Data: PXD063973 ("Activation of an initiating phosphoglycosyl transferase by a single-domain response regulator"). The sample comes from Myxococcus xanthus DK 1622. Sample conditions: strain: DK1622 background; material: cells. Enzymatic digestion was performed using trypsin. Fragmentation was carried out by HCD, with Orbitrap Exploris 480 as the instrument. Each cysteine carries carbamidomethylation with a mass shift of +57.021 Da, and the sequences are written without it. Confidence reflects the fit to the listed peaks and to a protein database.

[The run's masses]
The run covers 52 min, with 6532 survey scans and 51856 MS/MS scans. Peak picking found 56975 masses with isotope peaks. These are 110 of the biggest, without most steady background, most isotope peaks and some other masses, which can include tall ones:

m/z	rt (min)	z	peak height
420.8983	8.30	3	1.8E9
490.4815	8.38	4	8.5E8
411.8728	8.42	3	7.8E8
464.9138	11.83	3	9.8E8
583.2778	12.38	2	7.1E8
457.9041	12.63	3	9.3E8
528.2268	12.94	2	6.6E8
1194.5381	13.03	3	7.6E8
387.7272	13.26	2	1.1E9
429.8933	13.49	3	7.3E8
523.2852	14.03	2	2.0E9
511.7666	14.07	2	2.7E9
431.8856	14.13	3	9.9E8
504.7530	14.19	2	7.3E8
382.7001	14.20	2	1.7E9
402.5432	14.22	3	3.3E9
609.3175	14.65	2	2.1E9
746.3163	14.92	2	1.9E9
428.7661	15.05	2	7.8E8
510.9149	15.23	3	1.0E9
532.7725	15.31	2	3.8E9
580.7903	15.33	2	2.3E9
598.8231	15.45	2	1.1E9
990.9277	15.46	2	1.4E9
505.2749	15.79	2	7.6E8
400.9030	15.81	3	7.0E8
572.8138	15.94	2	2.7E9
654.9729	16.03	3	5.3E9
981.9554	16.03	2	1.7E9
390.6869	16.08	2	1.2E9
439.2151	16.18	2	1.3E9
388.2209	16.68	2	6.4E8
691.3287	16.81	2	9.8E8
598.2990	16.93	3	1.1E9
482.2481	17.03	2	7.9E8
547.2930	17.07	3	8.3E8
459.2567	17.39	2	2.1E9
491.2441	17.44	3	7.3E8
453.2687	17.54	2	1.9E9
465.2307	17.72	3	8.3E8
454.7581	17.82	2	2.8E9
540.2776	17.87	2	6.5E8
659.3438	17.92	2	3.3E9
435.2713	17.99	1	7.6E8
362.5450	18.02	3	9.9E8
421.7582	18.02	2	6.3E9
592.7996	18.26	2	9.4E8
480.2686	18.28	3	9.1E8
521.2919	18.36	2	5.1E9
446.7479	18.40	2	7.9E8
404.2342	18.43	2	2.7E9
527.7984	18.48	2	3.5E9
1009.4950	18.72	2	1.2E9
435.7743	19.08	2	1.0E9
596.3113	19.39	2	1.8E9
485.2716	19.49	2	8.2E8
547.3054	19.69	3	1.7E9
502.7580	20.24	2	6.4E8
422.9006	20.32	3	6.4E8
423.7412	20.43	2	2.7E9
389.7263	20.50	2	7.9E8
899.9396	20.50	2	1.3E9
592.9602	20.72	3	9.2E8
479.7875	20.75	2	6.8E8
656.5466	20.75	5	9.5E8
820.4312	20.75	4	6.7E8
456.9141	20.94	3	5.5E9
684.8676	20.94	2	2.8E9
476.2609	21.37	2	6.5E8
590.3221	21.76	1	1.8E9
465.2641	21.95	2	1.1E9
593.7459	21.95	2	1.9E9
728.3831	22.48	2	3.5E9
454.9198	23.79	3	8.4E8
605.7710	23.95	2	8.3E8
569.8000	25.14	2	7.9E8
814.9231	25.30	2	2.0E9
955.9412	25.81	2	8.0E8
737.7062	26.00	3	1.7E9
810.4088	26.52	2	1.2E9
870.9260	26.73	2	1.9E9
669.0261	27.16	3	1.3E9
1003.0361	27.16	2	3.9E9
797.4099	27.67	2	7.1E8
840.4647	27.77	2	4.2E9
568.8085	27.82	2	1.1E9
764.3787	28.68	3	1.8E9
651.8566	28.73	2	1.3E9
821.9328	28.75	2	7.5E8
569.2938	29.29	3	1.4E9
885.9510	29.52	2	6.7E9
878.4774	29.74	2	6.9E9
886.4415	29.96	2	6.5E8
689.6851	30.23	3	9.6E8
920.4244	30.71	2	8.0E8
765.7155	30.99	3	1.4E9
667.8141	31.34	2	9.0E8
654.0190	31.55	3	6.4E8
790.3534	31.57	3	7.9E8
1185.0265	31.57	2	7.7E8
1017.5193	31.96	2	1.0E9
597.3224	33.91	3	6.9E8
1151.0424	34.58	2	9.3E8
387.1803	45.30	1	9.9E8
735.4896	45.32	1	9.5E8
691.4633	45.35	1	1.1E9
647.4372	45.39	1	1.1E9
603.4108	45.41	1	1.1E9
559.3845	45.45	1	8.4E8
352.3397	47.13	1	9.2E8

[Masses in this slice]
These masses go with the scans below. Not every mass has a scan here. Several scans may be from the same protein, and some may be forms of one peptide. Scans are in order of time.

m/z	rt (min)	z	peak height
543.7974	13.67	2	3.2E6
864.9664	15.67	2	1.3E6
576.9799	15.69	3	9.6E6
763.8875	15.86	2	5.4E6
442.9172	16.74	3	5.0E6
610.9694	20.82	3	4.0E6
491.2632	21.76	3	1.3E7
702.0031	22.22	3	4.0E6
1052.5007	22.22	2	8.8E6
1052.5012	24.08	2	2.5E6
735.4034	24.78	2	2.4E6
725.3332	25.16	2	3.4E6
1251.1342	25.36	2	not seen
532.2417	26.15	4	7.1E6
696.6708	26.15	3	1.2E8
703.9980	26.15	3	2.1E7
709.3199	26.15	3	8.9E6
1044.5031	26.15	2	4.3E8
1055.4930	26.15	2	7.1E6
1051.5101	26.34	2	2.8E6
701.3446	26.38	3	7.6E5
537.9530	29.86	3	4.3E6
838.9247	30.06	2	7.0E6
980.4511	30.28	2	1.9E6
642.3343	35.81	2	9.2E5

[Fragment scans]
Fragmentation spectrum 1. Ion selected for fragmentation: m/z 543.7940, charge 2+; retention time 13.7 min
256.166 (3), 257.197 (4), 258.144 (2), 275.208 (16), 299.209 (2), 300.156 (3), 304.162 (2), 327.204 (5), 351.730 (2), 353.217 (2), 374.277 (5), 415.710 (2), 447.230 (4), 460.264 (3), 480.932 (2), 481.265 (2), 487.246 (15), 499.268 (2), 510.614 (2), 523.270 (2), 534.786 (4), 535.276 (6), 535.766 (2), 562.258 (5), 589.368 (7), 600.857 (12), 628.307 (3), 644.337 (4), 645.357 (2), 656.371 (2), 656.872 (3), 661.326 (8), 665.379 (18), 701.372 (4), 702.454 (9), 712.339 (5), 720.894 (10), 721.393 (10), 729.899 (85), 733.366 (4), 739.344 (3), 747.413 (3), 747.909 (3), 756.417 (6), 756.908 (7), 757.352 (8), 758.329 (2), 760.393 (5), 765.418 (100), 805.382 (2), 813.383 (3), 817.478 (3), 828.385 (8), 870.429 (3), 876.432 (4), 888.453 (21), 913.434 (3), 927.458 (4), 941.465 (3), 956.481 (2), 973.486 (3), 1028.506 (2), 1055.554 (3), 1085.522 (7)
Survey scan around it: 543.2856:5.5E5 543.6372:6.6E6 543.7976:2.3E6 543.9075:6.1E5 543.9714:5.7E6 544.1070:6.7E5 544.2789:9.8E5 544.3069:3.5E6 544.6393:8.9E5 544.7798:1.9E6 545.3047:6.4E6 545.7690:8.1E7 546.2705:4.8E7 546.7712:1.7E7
Fragment ions: 447.230 (y4); 562.258 (y5); 661.326 (y6); 760.393 (y7); 888.453 (y9); 256.166 (b3); 327.204 (b4); 299.209 (a4)
Proposed sequence: VVGAVVDASNR - 80%

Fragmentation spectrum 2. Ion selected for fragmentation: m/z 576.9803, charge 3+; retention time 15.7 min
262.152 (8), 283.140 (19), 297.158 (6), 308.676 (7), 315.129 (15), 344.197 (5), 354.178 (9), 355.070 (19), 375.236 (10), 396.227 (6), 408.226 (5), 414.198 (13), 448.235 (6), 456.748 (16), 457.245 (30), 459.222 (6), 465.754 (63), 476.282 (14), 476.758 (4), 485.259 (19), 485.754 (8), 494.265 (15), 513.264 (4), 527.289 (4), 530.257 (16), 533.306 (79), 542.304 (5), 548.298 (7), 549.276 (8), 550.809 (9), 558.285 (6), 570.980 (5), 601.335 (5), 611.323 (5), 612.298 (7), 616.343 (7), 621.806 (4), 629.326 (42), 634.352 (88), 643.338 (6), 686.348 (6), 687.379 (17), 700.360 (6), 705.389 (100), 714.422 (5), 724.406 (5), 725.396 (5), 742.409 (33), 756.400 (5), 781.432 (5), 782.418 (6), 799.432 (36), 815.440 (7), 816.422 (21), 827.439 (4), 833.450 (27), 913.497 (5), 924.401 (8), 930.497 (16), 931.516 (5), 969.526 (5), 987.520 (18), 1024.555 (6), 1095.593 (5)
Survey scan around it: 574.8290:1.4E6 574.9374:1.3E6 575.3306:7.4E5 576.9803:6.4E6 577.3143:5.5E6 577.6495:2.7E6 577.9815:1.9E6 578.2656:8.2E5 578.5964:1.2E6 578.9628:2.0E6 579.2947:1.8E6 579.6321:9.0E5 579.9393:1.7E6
Fragment ions: 262.152 (y2); 375.236 (y3); 476.282 (y4); 533.306 (y5); 634.352 (y6); 705.389 (y7); 833.450 (y8); 930.497 (y9); 465.754 (y9^2); 987.520 (y10); 494.265 (y10^2); 550.809 (y11^2); 459.222 (b4); 530.257 (b5); 629.326 (b6); 742.409 (b7); 799.432 (b8); 1024.555 (b10); 548.298 (b11^2); 616.343 (y6-H2O); 308.676 (y6-H2O^2); 687.379 (y7-H2O); 344.197 (y7-H2O^2); 815.440 (y8-H2O); 816.422 (y8-NH3); 408.226 (y8-H2O^2); 456.748 (y9-H2O^2); 457.245 (y9-NH3^2); 485.259 (y10-H2O^2); 485.754 (y10-NH3^2); 612.298 (b6-NH3); 724.406 (b7-H2O); 601.335 (a6); 570.980 (p-H2O^3); 283.140 (internal GPQ); 297.158 (internal PQA); 315.129 (internal NEA); 354.178 (internal GPQA); 396.227 (internal LGPQ); 414.198 (internal NEAV)
Proposed sequence: SKNEAVLGPQATGTISR - 99%

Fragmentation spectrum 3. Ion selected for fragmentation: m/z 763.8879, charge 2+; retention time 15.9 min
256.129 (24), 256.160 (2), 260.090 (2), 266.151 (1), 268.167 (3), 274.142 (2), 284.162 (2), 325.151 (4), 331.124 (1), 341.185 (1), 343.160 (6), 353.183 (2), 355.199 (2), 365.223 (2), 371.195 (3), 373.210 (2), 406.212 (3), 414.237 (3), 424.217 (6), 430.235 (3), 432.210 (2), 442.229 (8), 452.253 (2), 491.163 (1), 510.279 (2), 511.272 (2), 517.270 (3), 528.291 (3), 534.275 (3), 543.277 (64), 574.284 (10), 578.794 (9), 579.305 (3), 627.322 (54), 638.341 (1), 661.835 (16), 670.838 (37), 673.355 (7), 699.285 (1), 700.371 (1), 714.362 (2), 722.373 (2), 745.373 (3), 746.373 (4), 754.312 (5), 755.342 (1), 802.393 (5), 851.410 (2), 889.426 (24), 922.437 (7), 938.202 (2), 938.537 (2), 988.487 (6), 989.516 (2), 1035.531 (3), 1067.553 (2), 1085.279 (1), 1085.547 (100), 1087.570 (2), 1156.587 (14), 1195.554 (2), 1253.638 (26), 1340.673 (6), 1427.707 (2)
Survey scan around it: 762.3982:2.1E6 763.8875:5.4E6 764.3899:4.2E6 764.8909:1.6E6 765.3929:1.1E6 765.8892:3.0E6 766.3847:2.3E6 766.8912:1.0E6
Fragment ions: 373.210 (y3); 430.235 (y4); 517.270 (y5); 574.284 (y6); 673.355 (y7); 802.393 (y8); 889.426 (y9); 988.487 (y10); 1085.547 (y11); 543.277 (y11^2); 1156.587 (y12); 578.794 (y12^2); 1253.638 (y13); 627.322 (y13^2); 1340.673 (y14); 670.838 (y14^2); 1427.707 (y15); 714.362 (y15^2); 274.142 (b3); 371.195 (b4); 442.229 (b5); 638.341 (b7); 355.199 (y3-H2O); 1067.553 (y11-H2O); 534.275 (y11-H2O^2); 661.835 (y14-H2O^2); 256.129 (b3-H2O); 353.183 (b4-H2O); 424.217 (b5-H2O); 414.237 (a5); 266.151 (internal PAP); 268.167 (internal APV); 284.162 (internal PVS); 343.160 (internal SSPA); 452.253 (internal PAPVS)
Proposed sequence: VSSPAPVSEVGSGPEK - 99%

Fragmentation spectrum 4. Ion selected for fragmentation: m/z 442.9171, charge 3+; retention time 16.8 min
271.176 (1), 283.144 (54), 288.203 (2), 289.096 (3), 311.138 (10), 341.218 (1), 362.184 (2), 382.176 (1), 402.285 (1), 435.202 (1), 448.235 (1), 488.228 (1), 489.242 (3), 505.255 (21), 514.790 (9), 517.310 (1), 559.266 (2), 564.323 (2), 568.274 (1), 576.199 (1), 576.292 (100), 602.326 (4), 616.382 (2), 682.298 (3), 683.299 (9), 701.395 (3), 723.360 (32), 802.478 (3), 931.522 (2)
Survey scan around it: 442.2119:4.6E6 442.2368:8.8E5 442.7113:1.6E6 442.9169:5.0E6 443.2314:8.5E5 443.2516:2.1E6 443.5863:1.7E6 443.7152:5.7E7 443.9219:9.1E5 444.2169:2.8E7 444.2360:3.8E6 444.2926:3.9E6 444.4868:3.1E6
Fragment ions: 402.285 (y3); 517.310 (y4); 616.382 (y5); 802.478 (y7); 931.522 (y8); 514.790 (y9^2); 564.323 (y10^2); 271.176 (a3)
Proposed sequence: AQVPESVVDKVR - 90%
Further peaks fit a co-eluting peptide: YFAGCIR (2+), giving 288.203 (y2); 311.138 (b2); 382.176 (b3); 448.235 (y3); 505.255 (y4); 576.292 (y5); 723.360 (y6)

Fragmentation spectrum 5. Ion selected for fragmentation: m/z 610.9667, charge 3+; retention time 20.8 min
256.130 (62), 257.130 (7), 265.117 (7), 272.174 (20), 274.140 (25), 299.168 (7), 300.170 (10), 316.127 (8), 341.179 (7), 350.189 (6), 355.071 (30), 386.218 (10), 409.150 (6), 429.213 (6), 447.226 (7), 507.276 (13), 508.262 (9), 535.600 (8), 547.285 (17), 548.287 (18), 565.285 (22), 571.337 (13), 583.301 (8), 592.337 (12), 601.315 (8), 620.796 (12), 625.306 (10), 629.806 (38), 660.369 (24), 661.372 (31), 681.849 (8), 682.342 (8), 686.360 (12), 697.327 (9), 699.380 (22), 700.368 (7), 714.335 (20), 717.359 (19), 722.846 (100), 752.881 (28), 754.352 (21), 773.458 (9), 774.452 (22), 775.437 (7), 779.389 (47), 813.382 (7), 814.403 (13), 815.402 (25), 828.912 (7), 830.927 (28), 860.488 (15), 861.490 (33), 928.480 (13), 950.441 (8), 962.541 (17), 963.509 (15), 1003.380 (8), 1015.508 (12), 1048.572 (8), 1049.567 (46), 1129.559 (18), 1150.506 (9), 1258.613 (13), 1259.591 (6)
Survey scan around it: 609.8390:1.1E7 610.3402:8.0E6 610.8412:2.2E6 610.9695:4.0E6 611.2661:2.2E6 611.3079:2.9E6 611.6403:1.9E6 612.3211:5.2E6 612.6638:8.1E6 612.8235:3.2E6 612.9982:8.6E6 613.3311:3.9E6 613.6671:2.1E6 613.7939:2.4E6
Fragment ions: 272.174 (y2); 386.218 (y3); 571.337 (y5); 686.360 (y6); 815.402 (y7); 928.480 (y8); 1015.508 (y9); 508.262 (y9^2); 1129.559 (y10); 565.285 (y10^2); 1258.613 (y11); 629.806 (y11^2); 722.846 (y12^2); 779.389 (y13^2); 274.140 (b3); 828.912 (b15^2); 620.796 (y11-H2O^2); 256.130 (b3-H2O); 714.335 (b13-H2O^2); 300.170 (internal IW); 316.127 (internal WE); 429.213 (internal IWE)
Proposed sequence: SSVIWENSLEDGKNPR - 90%
Further peaks fit a co-eluting peptide: GISTSILNQASK (2+), giving 547.285 (y5); 660.369 (y6); 773.458 (y7); 860.488 (y8); 1048.572 (y10)

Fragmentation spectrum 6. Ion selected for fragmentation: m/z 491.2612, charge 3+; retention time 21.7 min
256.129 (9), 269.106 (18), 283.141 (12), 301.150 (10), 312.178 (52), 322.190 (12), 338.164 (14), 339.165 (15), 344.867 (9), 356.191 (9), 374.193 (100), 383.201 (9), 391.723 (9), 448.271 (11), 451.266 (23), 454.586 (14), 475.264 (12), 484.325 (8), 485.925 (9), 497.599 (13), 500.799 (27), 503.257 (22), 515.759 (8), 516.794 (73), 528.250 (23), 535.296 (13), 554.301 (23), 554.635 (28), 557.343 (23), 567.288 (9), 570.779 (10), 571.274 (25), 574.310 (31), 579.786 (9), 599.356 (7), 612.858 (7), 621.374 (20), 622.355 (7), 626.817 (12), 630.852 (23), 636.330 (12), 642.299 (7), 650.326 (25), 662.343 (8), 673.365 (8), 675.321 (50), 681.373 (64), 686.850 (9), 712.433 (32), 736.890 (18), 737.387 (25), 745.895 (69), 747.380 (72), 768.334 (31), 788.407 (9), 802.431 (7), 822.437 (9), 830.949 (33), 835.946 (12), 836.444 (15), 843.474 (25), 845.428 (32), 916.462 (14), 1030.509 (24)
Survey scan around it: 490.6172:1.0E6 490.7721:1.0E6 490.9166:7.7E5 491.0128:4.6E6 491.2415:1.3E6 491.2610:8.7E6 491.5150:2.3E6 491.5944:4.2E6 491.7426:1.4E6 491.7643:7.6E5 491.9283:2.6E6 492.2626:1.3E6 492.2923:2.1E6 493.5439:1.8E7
Fragment ions: 312.178 (y2); 528.250 (y4); 675.321 (y5); 338.164 (y5^2); 788.407 (y6); 845.428 (y7); 916.462 (y8); 1030.509 (y9); 515.759 (y9^2); 579.786 (y10^2); 636.330 (y11^2); 686.850 (y12^2); 570.779 (y10-H2O^2); 571.274 (y10-NH3^2); 356.191 (internal LQN)
Proposed sequence: VTLQNAGIFTDHR - 99%

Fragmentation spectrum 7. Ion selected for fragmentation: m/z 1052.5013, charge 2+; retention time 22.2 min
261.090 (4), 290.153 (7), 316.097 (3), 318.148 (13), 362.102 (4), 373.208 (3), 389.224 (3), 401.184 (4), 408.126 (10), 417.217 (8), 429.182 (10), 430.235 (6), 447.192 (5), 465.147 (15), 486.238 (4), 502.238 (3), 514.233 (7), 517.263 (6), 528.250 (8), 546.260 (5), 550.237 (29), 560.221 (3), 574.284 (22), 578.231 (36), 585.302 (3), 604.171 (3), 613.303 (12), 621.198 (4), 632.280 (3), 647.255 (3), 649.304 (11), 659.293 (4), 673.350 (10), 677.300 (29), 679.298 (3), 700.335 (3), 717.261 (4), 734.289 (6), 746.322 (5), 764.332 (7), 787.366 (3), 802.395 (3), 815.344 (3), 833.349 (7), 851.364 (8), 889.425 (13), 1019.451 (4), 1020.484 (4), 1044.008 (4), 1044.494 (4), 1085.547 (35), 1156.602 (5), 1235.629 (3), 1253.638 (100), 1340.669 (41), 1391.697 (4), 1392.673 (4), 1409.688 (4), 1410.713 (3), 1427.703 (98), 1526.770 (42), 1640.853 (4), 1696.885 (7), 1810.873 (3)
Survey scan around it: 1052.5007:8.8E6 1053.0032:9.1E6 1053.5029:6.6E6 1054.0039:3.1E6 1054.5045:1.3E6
Relative to scan 3, this peptide measures about 577.23 Da heavier. Recurring here: that scan's y6, y7, y8, y9, y11, y13, y14 and y15. Shifted by that mass: scan 3's b3 to 851.364 (b8 here), b5 to 1019.451 (b10 here).
Fragment ions: 373.208 (y3); 430.235 (y4); 517.263 (y5); 574.284 (y6); 673.350 (y7); 802.395 (y8); 889.425 (y9); 1085.547 (y11); 1253.638 (y13); 1340.669 (y14); 1427.703 (y15); 1526.770 (y16); 1696.885 (y18); 261.090 (b2); 408.126 (b3); 465.147 (b4); 578.231 (b5); 677.300 (b6); 764.332 (b7); 851.364 (b8); 1019.451 (b10); 486.238 (y10-NH3^2); 1235.629 (y13-H2O); 1409.688 (y15-H2O); 514.233 (b5-CH4SO); 560.221 (b5-H2O); 613.303 (b6-CH4SO); 659.293 (b6-H2O); 700.335 (b7-CH4SO); 746.322 (b7-H2O); 787.366 (b8-CH4SO); 833.349 (b8-H2O); 550.237 (a5); 649.304 (a6); 318.148 (internal M[Oxidation]GL); 417.217 (internal M[Oxidation]GLV); 447.192 (internal EM[Oxidation]GL)
Proposed sequence: MEM[Oxidation]GLVSSPAPVSEVGSGPEK - 95%; else M[Oxidation]EMGLVSSPAPVSEVGSGPEK - 5%
Positional isomers that this scan does not fully resolve.

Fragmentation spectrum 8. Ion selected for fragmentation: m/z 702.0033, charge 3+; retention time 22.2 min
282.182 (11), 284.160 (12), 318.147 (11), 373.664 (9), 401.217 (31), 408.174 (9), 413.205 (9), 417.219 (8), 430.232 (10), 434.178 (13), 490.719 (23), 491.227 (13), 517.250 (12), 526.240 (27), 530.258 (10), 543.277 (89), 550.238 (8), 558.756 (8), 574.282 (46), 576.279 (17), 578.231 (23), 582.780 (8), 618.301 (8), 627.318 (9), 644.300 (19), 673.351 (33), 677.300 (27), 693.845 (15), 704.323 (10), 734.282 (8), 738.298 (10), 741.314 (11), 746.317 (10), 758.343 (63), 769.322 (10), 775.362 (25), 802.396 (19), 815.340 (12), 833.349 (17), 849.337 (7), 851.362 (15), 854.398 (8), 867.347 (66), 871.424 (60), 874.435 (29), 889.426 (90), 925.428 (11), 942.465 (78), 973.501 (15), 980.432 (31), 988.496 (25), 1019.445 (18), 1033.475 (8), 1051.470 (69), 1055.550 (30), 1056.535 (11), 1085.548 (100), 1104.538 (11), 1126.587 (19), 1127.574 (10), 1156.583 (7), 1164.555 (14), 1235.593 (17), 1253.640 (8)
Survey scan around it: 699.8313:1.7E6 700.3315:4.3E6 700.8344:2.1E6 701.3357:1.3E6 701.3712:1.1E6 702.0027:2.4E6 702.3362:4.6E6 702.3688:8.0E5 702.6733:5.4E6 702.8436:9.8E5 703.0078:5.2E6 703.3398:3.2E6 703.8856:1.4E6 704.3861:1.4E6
Same neutral mass as scan 7, in a different charge state and at about the same time. Shared peaks include scan 7's b10, y4, y6, y7, y8, y9, y11 and y13.
Fragment ions: 430.232 (y4); 574.282 (y6); 673.351 (y7); 802.396 (y8); 889.426 (y9); 988.496 (y10); 1085.548 (y11); 543.277 (y11^2); 1156.583 (y12); 1253.640 (y13); 627.318 (y13^2); 578.231 (b5); 677.300 (b6); 851.362 (b8); 1019.445 (b10); 413.205 (y4-NH3); 746.317 (b7-H2O); 833.349 (b8-H2O); 550.238 (a5); 284.160 (internal PVS); 318.147 (internal M[Oxidation]GL); 417.219 (internal M[Oxidation]GLV)
Proposed sequence: MEM[Oxidation]GLVSSPAPVSEVGSGPEK - 80%; else M[Oxidation]EMGLVSSPAPVSEVGSGPEK - 20%
Positional isomers that this scan does not fully resolve.

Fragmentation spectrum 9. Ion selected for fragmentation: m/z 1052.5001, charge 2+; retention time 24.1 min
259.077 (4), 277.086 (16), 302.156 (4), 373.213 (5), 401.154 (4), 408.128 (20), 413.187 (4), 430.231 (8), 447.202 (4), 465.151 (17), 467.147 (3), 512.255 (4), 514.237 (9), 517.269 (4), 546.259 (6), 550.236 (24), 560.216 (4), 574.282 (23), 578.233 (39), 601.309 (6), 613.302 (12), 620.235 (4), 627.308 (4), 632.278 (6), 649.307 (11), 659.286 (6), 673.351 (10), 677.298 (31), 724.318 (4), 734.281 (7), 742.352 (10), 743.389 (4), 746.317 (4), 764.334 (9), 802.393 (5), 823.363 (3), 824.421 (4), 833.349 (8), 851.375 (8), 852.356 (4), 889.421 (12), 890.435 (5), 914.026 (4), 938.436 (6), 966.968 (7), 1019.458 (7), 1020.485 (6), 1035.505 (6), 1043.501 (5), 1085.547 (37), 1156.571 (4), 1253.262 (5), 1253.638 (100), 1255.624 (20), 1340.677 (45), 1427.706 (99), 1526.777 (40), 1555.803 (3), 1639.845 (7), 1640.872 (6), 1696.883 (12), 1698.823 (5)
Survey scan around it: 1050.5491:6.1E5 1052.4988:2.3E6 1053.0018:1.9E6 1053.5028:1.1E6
Same precursor as scan 7, but 2 min later. A modification may sit on another residue here, which would move the fragments between the two sites. The peaks in common include scan 7's y8, y9, y11, y13, y14, y15, y16 and y18.
Fragment ions: 373.213 (y3); 430.231 (y4); 517.269 (y5); 574.282 (y6); 673.351 (y7); 802.393 (y8); 889.421 (y9); 1085.547 (y11); 1156.571 (y12); 1253.638 (y13); 1340.677 (y14); 1427.706 (y15); 1526.777 (y16); 1639.845 (y17); 1696.883 (y18); 277.086 (b2); 408.128 (b3); 465.151 (b4); 578.233 (b5); 677.298 (b6); 764.334 (b7); 851.375 (b8); 1019.458 (b10); 259.077 (b2-H2O); 514.237 (b5-CH4SO); 560.216 (b5-H2O); 613.302 (b6-CH4SO); 659.286 (b6-H2O); 746.317 (b7-H2O); 833.349 (b8-H2O); 550.236 (a5); 649.307 (a6); 1043.501 (p-H2O^2); 302.156 (internal MGL)
Proposed sequence: M[Oxidation]EMGLVSSPAPVSEVGSGPEK - 99%

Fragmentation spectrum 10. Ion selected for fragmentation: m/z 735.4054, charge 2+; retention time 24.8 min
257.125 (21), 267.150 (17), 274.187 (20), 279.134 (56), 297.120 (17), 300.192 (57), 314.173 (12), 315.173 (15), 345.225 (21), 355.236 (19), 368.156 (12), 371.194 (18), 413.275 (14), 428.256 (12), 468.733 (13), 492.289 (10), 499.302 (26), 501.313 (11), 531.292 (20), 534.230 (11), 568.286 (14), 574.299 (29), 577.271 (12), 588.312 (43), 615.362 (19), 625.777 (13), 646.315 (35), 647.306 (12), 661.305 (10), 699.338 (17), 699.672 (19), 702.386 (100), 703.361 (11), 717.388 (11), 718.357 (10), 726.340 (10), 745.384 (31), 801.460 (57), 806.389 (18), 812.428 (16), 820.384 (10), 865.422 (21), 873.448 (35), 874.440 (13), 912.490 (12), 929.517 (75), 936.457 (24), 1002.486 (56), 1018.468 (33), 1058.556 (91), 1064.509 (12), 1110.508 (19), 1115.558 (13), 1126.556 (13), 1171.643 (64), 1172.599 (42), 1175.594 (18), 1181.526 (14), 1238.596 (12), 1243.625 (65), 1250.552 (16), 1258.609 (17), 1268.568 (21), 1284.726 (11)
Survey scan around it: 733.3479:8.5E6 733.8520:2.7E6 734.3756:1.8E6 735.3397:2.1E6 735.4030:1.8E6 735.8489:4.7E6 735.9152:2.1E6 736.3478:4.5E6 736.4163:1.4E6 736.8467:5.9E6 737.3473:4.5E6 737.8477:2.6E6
Fragment ions: 274.187 (y2); 531.292 (y5); 646.315 (y6); 745.384 (y7); 873.448 (y8); 1002.486 (y9); 1115.558 (y10); 1172.599 (y11); 1243.625 (y12); 355.236 (b4); 371.194 (internal LEQ)
Proposed sequence: LIAGLEQVDAGEVR - 90%

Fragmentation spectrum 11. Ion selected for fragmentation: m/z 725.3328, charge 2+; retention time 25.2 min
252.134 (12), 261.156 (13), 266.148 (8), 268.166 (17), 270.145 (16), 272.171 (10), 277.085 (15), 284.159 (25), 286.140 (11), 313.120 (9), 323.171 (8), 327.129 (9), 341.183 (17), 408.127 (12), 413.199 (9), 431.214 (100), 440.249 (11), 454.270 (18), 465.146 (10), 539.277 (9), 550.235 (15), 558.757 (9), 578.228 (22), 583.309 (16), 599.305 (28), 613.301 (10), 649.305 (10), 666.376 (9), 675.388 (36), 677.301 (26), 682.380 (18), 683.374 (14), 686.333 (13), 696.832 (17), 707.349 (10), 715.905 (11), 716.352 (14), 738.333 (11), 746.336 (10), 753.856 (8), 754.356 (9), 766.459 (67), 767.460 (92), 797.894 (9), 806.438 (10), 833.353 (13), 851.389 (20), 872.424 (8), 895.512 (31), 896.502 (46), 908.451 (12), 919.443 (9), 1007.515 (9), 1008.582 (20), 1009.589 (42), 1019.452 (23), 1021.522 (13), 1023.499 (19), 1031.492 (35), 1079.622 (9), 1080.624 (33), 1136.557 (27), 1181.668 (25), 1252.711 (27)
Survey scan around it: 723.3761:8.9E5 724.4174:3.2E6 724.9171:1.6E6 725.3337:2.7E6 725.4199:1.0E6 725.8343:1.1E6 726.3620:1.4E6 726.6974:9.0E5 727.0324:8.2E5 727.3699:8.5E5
Compared with scan 9, this peptide measures about 654.33 Da lighter. Shared peaks include scan 9's b2, b3, b4, b5, b6 and b10. Moved by the same mass: that scan's y11 to 431.214 (y4 here), y13 to 599.305 (y6 here), y14 to 686.333 (y7 here), y16 to 872.424 (y9 here).
Fragment ions: 431.214 (y4); 599.305 (y6); 686.333 (y7); 872.424 (y9); 277.085 (b2); 408.127 (b3); 465.146 (b4); 578.228 (b5); 677.301 (b6); 1019.452 (b10); 413.199 (y4-H2O); 613.301 (b6-CH4SO); 833.353 (b8-H2O); 550.235 (a5); 649.305 (a6); 266.148 (internal PAP); 268.166 (internal APV); 284.159 (internal PVS)
Proposed sequence: M[Oxidation]EMGLVSSPAPVSE - 75%; else MEM[Oxidation]GLVSSPAPVSE - 20%
Positional isomers that this scan does not fully resolve.

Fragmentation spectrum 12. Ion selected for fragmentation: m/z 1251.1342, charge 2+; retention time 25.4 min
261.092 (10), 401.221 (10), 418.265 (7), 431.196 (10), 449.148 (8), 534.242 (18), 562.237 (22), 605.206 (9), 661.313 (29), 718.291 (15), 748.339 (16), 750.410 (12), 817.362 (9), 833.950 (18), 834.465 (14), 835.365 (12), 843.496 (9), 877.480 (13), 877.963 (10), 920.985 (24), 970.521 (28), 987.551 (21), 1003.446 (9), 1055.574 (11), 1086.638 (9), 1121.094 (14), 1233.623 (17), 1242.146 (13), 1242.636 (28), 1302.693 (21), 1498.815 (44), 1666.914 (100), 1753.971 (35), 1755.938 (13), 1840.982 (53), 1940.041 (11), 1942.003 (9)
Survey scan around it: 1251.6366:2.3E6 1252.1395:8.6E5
Fragment ions: 418.265 (y4); 843.496 (y8); 987.551 (y10); 1302.693 (y13); 1498.815 (y15); 1666.914 (y17); 833.950 (y17^2); 877.480 (y18^2); 1840.982 (y19); 920.985 (y19^2); 1940.041 (y20); 970.521 (y20^2); 1055.574 (y22^2); 1121.094 (y23^2); 261.092 (b2); 449.148 (b4); 562.237 (b5); 661.313 (b6); 748.339 (b7); 835.365 (b8); 1003.446 (b10); 817.362 (b8-H2O); 534.242 (a5); 1242.146 (p-H2O^2); 1242.636 (p-NH3^2); 401.221 (internal MGLV); 431.196 (internal EMGL)
Proposed sequence: MEMGLVSSPAPVSEVGSGPEK[Methyl]TIGK - 65%; else MEMGLVSSPAPVSEVGSGPE[Methyl]KTIGK - 20%
Positional isomers that this scan does not fully resolve.

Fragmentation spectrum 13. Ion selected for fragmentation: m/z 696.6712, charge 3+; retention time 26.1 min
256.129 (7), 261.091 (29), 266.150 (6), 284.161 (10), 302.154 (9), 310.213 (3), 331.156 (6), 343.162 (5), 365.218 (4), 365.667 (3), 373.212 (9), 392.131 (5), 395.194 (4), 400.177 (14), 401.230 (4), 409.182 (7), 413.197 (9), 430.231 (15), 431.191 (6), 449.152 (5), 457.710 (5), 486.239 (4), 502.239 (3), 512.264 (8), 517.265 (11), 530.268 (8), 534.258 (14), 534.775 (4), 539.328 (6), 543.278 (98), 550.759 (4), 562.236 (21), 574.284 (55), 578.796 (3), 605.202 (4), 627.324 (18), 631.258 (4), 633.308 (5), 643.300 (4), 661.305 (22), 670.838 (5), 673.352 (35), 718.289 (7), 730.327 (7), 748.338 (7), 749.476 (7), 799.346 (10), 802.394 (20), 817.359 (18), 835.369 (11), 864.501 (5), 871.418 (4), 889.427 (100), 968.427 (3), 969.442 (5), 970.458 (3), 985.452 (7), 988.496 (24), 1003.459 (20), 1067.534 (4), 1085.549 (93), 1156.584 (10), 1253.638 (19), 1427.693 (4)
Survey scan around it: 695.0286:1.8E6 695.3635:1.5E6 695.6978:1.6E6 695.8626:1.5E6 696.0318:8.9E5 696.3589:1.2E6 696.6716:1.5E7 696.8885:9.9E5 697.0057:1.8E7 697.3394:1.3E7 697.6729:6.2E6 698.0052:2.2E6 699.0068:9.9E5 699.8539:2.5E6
Compared with scan 9, this peptide measures about 15.99 Da lighter. Shared peaks include that scan's y6, y7, y8, y9, y11, y12, y13 and y15. Shifted by that mass: scan 9's b2 to 261.091, b3 to 392.131, b4 to 449.152, b5 to 562.236, b6 to 661.305.
Fragment ions: 373.212 (y3); 430.231 (y4); 517.265 (y5); 574.284 (y6); 673.352 (y7); 802.394 (y8); 889.427 (y9); 988.496 (y10); 1085.549 (y11); 543.278 (y11^2); 1156.584 (y12); 578.796 (y12^2); 1253.638 (y13); 627.324 (y13^2); 670.838 (y14^2); 1427.693 (y15); 261.091 (b2); 392.131 (b3); 449.152 (b4); 562.236 (b5); 661.305 (b6); 748.338 (b7); 835.369 (b8); 1003.459 (b10); 871.418 (y9-H2O); 486.239 (y10-NH3^2); 1067.534 (y11-H2O); 643.300 (b6-H2O); 730.327 (b7-H2O); 817.359 (b8-H2O); 985.452 (b10-H2O); 633.308 (a6); 256.129 (internal SPA); 266.150 (internal PAP); 284.161 (internal PVS); 302.154 (internal MGL); 343.162 (internal SSPA); 365.218 (internal PAPV)
Proposed sequence: MEMGLVSSPAPVSEVGSGPEK - 99%

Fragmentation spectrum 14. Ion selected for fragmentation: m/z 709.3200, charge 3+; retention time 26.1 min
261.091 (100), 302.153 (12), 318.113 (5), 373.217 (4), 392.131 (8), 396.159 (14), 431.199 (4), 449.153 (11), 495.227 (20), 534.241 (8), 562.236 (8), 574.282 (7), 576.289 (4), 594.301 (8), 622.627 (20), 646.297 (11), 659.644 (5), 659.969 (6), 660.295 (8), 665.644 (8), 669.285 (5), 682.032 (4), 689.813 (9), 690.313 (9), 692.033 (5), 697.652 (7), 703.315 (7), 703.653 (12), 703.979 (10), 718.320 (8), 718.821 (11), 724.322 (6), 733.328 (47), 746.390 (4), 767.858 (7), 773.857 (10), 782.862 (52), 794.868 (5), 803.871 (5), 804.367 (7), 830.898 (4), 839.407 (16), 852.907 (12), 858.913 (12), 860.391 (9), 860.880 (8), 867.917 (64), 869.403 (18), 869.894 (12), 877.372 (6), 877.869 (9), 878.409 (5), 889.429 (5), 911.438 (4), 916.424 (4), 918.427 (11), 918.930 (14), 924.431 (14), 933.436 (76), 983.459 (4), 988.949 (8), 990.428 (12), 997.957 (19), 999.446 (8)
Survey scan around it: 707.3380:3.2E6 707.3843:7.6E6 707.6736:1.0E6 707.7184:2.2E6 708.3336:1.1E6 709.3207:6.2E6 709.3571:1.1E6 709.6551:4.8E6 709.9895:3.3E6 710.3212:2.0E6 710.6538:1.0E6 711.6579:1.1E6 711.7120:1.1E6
Fragment ions: 574.282 (y6); 646.297 (y13^2); 689.813 (y14^2); 733.328 (y15^2); 782.862 (y16^2); 839.407 (y17^2); 867.917 (y18^2); 933.436 (y19^2); 622.627 (y19^3); 997.957 (y20^2); 665.644 (y20^3); 261.091 (b2); 392.131 (b3); 449.153 (b4); 562.236 (b5); 724.322 (y15-H2O^2); 773.857 (y16-H2O^2); 830.898 (y17-NH3^2); 858.913 (y18-H2O^2); 924.431 (y19-H2O^2); 988.949 (y20-H2O^2); 534.241 (a5); 703.315 (p-H2O^3); 302.153 (internal MGL); 318.113 (internal EMG); 431.199 (internal EMGL); 690.313 (y14^2 M+1); 703.653 (p-H2O^3 M+1)
Proposed sequence: MEMGLVSSPAPVSEVGSGPEK with a calcium ion in place of two protons (+37.947 Da) (unlocalised) - 40%

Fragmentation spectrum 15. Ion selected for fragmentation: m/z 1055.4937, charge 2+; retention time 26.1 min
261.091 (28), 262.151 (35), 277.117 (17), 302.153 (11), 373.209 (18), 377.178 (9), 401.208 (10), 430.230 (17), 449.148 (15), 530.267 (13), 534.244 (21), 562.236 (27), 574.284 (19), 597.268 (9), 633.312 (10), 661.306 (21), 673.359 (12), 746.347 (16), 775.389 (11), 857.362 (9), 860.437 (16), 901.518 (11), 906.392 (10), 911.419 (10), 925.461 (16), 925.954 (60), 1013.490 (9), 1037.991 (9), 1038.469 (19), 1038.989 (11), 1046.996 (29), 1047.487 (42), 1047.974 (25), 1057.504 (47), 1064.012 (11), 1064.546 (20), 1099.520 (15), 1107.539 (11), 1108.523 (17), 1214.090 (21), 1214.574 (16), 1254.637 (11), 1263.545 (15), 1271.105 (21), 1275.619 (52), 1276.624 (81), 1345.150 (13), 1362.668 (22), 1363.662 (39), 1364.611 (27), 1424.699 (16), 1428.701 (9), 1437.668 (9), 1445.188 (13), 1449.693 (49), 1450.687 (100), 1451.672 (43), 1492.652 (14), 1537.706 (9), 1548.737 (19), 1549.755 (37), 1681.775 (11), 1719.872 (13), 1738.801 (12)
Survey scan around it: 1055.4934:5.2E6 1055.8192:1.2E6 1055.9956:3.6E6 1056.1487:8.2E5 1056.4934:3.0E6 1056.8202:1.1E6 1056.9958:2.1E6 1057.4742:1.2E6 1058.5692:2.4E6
Compared with scan 13, the neutral mass is about 21.98 Da heavier. Recurring here: scan 13's b2, b4, b5, b6, y3, y4, y6 and y7. Shifted by that mass: scan 13's y9 to 911.419, y11 to 1107.539, y13 to 1275.619, y15 to 1449.693.
Fragment ions: 373.209 (y3); 430.230 (y4); 574.284 (y6); 673.359 (y7); 911.419 (y9); 1107.539 (y11); 1275.619 (y13); 1362.668 (y14); 1449.693 (y15); 1548.737 (y16); 925.461 (y19^2); 261.091 (b2); 449.148 (b4); 562.236 (b5); 661.306 (b6); 534.244 (a5); 633.312 (a6); 1046.996 (p-NH3^2); 302.153 (internal MGL)
Proposed sequence: MEMGLVSSPAPVSEVGSGPEK and a sodium ion in place of a proton (+21.982 Da), position not fixed by the fragments - 90%

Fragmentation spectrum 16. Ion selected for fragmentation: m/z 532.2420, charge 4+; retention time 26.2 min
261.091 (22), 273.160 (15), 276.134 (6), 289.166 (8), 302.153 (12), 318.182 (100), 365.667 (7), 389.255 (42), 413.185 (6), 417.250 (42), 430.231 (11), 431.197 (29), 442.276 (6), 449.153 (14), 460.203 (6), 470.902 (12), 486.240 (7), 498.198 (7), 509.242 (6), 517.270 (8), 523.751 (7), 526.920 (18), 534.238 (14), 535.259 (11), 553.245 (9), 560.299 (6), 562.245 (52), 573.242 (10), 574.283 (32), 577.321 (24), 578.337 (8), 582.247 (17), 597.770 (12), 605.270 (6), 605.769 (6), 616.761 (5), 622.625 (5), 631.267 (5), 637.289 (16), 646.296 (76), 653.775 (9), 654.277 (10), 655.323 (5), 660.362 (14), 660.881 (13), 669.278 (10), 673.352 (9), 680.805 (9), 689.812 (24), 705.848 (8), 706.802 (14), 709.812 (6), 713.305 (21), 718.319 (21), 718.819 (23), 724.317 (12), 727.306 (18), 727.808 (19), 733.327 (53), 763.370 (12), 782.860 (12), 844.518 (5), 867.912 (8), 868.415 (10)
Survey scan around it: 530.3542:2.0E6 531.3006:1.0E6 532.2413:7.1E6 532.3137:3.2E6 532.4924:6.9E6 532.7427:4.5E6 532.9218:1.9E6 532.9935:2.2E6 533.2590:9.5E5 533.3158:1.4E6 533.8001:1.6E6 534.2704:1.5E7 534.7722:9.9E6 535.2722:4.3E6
Against scan 13, the neutral mass is about 37.95 Da heavier. Recurring here: scan 13's b2, b4, y4, y6 and y7. Moved by the same mass, divided by the ion's charge: scan 13's y12^2 to 597.770, y13^2 to 646.296, y14^2 to 689.812.
Fragment ions: 430.231 (y4); 574.283 (y6); 673.352 (y7); 597.770 (y12^2); 646.296 (y13^2); 689.812 (y14^2); 733.327 (y15^2); 782.860 (y16^2); 867.912 (y18^2); 261.091 (b2); 449.153 (b4); 553.245 (y11-H2O^2); 637.289 (y13-H2O^2); 680.805 (y14-H2O^2); 724.317 (y15-H2O^2); 302.153 (internal MGL); 431.197 (internal EMGL); 868.415 (y18^2 M+1)
Proposed sequence: MEMGLVSSPAPVSEVGSGPEK with a calcium ion in place of two protons (+37.947 Da) (unlocalised) - 90%

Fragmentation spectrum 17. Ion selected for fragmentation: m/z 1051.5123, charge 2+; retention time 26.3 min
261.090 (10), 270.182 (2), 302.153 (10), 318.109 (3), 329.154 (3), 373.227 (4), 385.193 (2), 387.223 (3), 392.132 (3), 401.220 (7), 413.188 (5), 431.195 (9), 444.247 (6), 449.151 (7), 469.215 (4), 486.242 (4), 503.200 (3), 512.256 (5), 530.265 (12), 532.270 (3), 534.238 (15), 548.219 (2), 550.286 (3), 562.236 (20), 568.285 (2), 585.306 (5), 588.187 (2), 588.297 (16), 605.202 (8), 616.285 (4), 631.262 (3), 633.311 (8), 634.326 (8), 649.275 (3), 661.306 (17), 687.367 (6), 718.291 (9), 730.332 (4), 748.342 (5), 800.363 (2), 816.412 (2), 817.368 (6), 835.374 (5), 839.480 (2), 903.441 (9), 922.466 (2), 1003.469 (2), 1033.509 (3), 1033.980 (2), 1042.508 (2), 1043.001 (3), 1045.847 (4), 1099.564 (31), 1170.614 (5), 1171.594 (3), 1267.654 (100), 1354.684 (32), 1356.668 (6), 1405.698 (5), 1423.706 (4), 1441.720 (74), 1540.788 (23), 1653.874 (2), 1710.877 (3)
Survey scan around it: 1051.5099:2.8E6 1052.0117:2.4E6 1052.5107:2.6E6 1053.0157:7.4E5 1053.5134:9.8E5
Compared with scan 13, the neutral mass is about 14.02 Da heavier. Recurring here: scan 13's b2, b3, b4, b5, b6, b7, b8 and b10. Shifted by that mass: scan 13's y3 to 387.223, y4 to 444.247, y6 to 588.297, y7 to 687.367, y8 to 816.412.
Fragment ions: 387.223 (y3); 444.247 (y4); 588.297 (y6); 687.367 (y7); 816.412 (y8); 903.441 (y9); 1099.564 (y11); 550.286 (y11^2); 1170.614 (y12); 1267.654 (y13); 634.326 (y13^2); 1354.684 (y14); 1441.720 (y15); 1540.788 (y16); 1653.874 (y17); 1710.877 (y18); 261.090 (b2); 392.132 (b3); 449.151 (b4); 562.236 (b5); 661.306 (b6); 748.342 (b7); 835.374 (b8); 1003.469 (b10); 1423.706 (y15-H2O); 730.332 (b7-H2O); 817.368 (b8-H2O); 534.238 (a5); 633.311 (a6); 1042.508 (p-H2O^2); 1043.001 (p-NH3^2); 270.182 (internal GLV); 302.153 (internal MGL); 401.220 (internal MGLV); 431.195 (internal EMGL)
Proposed sequence: MEMGLVSSPAPVSEVGSGPE[Methyl]K - 70%; else MEMGLVSSPAPVSEVGSGPEK[Methyl] - 20%
Positional isomers that this scan does not fully resolve.

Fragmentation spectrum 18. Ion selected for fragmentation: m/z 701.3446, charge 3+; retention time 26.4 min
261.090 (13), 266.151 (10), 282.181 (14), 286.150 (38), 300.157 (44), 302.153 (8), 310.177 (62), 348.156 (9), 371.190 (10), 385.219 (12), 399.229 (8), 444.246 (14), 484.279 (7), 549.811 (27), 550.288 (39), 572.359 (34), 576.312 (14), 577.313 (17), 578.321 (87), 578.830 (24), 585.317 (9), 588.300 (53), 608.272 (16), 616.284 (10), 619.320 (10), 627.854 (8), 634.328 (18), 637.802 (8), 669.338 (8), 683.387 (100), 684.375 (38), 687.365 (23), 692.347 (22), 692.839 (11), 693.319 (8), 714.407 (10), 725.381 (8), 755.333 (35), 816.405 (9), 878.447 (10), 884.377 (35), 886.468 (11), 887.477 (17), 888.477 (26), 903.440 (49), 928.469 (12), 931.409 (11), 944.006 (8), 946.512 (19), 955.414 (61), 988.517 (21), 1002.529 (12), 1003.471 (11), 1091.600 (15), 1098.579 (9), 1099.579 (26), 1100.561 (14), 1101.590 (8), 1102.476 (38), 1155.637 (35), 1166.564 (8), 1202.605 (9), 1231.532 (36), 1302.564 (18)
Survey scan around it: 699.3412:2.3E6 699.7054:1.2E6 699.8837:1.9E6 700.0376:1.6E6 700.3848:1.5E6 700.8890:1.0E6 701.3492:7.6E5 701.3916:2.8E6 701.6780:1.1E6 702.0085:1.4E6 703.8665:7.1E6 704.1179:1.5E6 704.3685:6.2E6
Fragment ions: 444.246 (y4); 588.300 (y6); 687.365 (y7); 816.405 (y8); 903.440 (y9); 1002.529 (y10); 1099.579 (y11); 550.288 (y11^2); 634.328 (y13^2); 261.090 (b2); 1003.471 (b10); 669.338 (y14-NH3^2)
Proposed sequence: MEMGLVSSPAPVSEVGSGPE[Methyl]K - 30%; else MEMGLVSSPAPVSEVGSGPEK[Methyl] - 10%
Positional isomers that this scan does not fully resolve.

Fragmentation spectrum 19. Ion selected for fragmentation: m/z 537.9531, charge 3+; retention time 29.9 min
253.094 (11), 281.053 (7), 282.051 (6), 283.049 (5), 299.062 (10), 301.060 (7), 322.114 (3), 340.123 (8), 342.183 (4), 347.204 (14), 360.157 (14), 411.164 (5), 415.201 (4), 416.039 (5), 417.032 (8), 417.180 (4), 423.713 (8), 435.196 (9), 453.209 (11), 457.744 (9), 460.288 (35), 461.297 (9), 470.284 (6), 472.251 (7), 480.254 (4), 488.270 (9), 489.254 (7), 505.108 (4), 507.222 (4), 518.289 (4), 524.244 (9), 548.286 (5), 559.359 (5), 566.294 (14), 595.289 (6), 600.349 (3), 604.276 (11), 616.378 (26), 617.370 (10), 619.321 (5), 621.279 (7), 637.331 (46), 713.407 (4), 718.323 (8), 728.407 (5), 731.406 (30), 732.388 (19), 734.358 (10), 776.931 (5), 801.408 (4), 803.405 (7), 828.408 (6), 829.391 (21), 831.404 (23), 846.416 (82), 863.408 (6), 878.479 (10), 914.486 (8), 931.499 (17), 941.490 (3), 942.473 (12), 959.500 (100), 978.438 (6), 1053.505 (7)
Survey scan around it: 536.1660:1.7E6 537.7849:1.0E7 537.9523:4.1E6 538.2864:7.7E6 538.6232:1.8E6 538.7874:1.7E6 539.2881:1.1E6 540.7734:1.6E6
Fragment ions: 347.204 (y3); 460.288 (y4); 559.359 (y5); 616.378 (y6); 731.406 (y7); 878.479 (y8); 488.270 (y9^2); 253.094 (b2); 340.123 (b3); 453.209 (b4); 566.294 (b5); 637.331 (b6); 1053.505 (b10); 322.114 (b3-H2O); 435.196 (b4-H2O); 548.286 (b5-H2O); 619.321 (b6-H2O); 360.157 (internal PFD); 417.180 (internal PFDG)
Proposed sequence: DHSIIAPFDGVITAR - 99%

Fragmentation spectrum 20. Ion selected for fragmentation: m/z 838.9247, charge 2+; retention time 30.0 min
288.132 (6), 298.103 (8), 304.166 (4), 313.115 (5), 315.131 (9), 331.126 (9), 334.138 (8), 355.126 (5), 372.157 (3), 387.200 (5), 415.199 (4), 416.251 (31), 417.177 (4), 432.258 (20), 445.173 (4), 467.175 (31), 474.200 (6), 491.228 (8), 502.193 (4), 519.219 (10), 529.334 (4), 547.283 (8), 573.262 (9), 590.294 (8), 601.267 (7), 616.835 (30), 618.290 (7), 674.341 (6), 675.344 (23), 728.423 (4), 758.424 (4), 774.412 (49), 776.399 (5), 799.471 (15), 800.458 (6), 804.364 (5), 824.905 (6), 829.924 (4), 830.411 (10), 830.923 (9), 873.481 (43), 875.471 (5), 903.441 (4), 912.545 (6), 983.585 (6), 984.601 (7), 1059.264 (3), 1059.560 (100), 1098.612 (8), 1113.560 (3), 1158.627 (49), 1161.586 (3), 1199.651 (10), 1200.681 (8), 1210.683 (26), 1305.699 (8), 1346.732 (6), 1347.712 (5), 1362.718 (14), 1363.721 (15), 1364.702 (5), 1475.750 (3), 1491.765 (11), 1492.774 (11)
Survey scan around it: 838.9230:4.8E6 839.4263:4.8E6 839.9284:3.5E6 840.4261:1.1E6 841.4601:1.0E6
Fragment ions: 432.258 (y4); 547.283 (y5); 675.344 (y6); 774.412 (y7); 873.481 (y8); 1059.560 (y9); 1158.627 (y10); 1305.699 (y11); 1362.718 (y12); 1491.765 (y13); 315.131 (b3); 519.219 (b5); 618.290 (b6); 804.364 (b7); 903.441 (b8); 298.103 (b3-NH3); 355.126 (b4-NH3); 502.193 (b5-NH3); 601.267 (b6-NH3); 491.228 (a5); 590.294 (a6); 829.924 (p-H2O^2); 830.411 (p-NH3^2); 304.166 (internal GFV); 334.138 (internal EGF); 1363.721 (y12 M+1); 1492.774 (y13 M+1)
Proposed sequence: GQEGFVWVVQDGTVR - 99%

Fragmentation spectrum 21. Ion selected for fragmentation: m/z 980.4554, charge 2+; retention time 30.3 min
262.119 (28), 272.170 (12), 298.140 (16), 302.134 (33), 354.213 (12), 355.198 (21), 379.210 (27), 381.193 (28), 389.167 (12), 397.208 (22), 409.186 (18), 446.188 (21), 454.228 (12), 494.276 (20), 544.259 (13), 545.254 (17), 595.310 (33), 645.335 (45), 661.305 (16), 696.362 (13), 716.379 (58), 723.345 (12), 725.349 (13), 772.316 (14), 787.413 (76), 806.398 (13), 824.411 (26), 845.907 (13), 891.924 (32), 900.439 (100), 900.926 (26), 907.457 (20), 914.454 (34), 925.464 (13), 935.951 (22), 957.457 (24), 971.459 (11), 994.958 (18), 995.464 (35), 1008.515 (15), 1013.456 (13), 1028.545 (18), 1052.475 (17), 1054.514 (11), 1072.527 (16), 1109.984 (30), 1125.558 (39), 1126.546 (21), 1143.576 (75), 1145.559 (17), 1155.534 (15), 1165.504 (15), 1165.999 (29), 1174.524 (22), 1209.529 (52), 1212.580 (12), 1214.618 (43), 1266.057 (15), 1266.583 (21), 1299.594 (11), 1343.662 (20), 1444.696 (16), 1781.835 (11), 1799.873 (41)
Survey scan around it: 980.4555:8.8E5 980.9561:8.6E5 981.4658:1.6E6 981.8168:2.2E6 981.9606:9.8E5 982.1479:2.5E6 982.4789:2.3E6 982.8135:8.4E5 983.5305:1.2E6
Relative to scan 13, this peptide measures about 128.10 Da lighter. Recurring here: that scan's b6. Moved by the same mass: scan 13's y4 to 302.134 (y3 here), y5 to 389.167 (y4 here), y6 to 446.188 (y5 here), y7 to 545.254 (y6 here), y11 to 957.457 (y10 here).
Fragment ions: 302.134 (y3); 389.167 (y4); 446.188 (y5); 545.254 (y6); 957.457 (y10); 1125.558 (y12); 1212.580 (y13); 1299.594 (y14); 661.305 (b6); 971.459 (p-H2O^2)
Proposed sequence: MEMGLVSSPAPVSEVGSGPE - 90%

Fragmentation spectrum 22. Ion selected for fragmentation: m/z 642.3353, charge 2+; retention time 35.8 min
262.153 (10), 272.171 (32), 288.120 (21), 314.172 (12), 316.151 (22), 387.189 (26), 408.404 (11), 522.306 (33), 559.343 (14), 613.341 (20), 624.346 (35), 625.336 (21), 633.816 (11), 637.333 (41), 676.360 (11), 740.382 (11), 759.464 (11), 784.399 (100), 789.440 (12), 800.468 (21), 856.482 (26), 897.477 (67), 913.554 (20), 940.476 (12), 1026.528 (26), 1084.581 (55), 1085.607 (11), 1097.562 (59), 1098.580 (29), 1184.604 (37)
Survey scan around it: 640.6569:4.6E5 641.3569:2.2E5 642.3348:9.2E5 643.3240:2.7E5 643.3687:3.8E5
Fragment ions: 262.153 (y2); 522.306 (y4); 637.333 (y5); 784.399 (y6); 897.477 (y7); 1026.528 (y8); 1097.562 (y9); 1184.604 (y10); 387.189 (b4); 633.816 (p-NH3^2); 288.120 (internal SAE); 314.172 (internal AEI)
Proposed sequence: VSAEIFDFLSR - 99%

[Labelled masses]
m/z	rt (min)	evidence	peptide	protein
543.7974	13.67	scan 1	VVGAVVDASNR (uncertain)	Efflux transporter, RND family, MFP subunit (Q1D846), if the peptide is right
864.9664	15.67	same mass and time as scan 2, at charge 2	SKNEAVLGPQATGTISR	Efflux transporter, RND family, MFP subunit (Q1D846)
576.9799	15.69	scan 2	SKNEAVLGPQATGTISR	Efflux transporter, RND family, MFP subunit (Q1D846)
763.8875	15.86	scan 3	VSSPAPVSEVGSGPEK	PspA/IM30 family protein (Q1D0I2)
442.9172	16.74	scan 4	AQVPESVVDKVR	Efflux transporter, RND family, MFP subunit (Q1D846)
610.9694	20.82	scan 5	SSVIWENSLEDGKNPR	DnaJ domain protein (Q1CZM5)
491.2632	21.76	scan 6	VTLQNAGIFTDHR	DnaJ domain protein (Q1CZM5)
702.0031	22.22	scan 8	MEM[Oxidation]GLVSSPAPVSEVGSGPEK (site uncertain)	PspA/IM30 family protein (Q1D0I2)
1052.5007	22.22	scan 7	MEM[Oxidation]GLVSSPAPVSEVGSGPEK (site uncertain)	PspA/IM30 family protein (Q1D0I2)
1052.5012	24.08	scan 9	M[Oxidation]EMGLVSSPAPVSEVGSGPEK	PspA/IM30 family protein (Q1D0I2)
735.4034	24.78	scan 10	LIAGLEQVDAGEVR	Sugar ABC transporter, ATP-binding protein (Q1D1E6)
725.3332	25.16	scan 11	M[Oxidation]EMGLVSSPAPVSE (site uncertain)	PspA/IM30 family protein (Q1D0I2)
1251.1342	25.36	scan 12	MEMGLVSSPAPVSEVGSGPEK[Methyl]TIGK (site uncertain)	PspA/IM30 family protein (Q1D0I2)
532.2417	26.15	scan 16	MEMGLVSSPAPVSEVGSGPEK with a calcium ion in place of two protons (+37.947 Da); the site is not settled	PspA/IM30 family protein (Q1D0I2)
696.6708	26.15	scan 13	MEMGLVSSPAPVSEVGSGPEK	PspA/IM30 family protein (Q1D0I2)
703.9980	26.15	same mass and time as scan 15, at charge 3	MEMGLVSSPAPVSEVGSGPEK, carrying a sodium ion in place of a proton (+21.982 Da) at an undetermined site	PspA/IM30 family protein (Q1D0I2)
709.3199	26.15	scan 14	MEMGLVSSPAPVSEVGSGPEK with a calcium ion in place of two protons (+37.947 Da); the site is not settled (only a guess)	PspA/IM30 family protein (Q1D0I2), if the peptide is right
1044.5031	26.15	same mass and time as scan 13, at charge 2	MEMGLVSSPAPVSEVGSGPEK	PspA/IM30 family protein (Q1D0I2)
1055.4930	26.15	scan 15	MEMGLVSSPAPVSEVGSGPEK plus a sodium ion in place of a proton (+21.982 Da), site not determined	PspA/IM30 family protein (Q1D0I2)
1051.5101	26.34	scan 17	MEMGLVSSPAPVSEVGSGPE[Methyl]K (site uncertain)	PspA/IM30 family protein (Q1D0I2)
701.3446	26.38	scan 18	MEMGLVSSPAPVSEVGSGPE[Methyl]K (only a guess)	PspA/IM30 family protein (Q1D0I2), if the peptide is right
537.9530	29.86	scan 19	DHSIIAPFDGVITAR	Efflux transporter, RND family, MFP subunit (Q1D846)
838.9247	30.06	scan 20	GQEGFVWVVQDGTVR	Efflux transporter, RND family, MFP subunit (Q1D846)
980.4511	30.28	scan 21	MEMGLVSSPAPVSEVGSGPE	PspA/IM30 family protein (Q1D0I2)
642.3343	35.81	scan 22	VSAEIFDFLSR	DnaJ domain protein (Q1CZM5)

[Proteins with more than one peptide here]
- Scans 2, 4, 19 and 20: 4 peptides of Efflux transporter, RND family, MFP subunit (MXAN_2968, Q1D846). These scans cover residues 69-85, 180-194, 223-234 and 315-329 of its 373 residues. Scan 1 may belong here too.
- Scans 3, 7, 8, 9, 11, 12, 13, 15, 16, 17 and 21: 5 peptides of PspA/IM30 family protein (MXAN_5703, Q1D0I2). These scans cover residues 216-240 of its 245 residues. Scans 14 and 18 may belong here too.
- Scans 5, 6 and 22: 3 peptides of DnaJ domain protein (MXAN_6013, Q1CZM5). These scans cover residues 48-58, 173-185 and 225-240 of its 271 residues.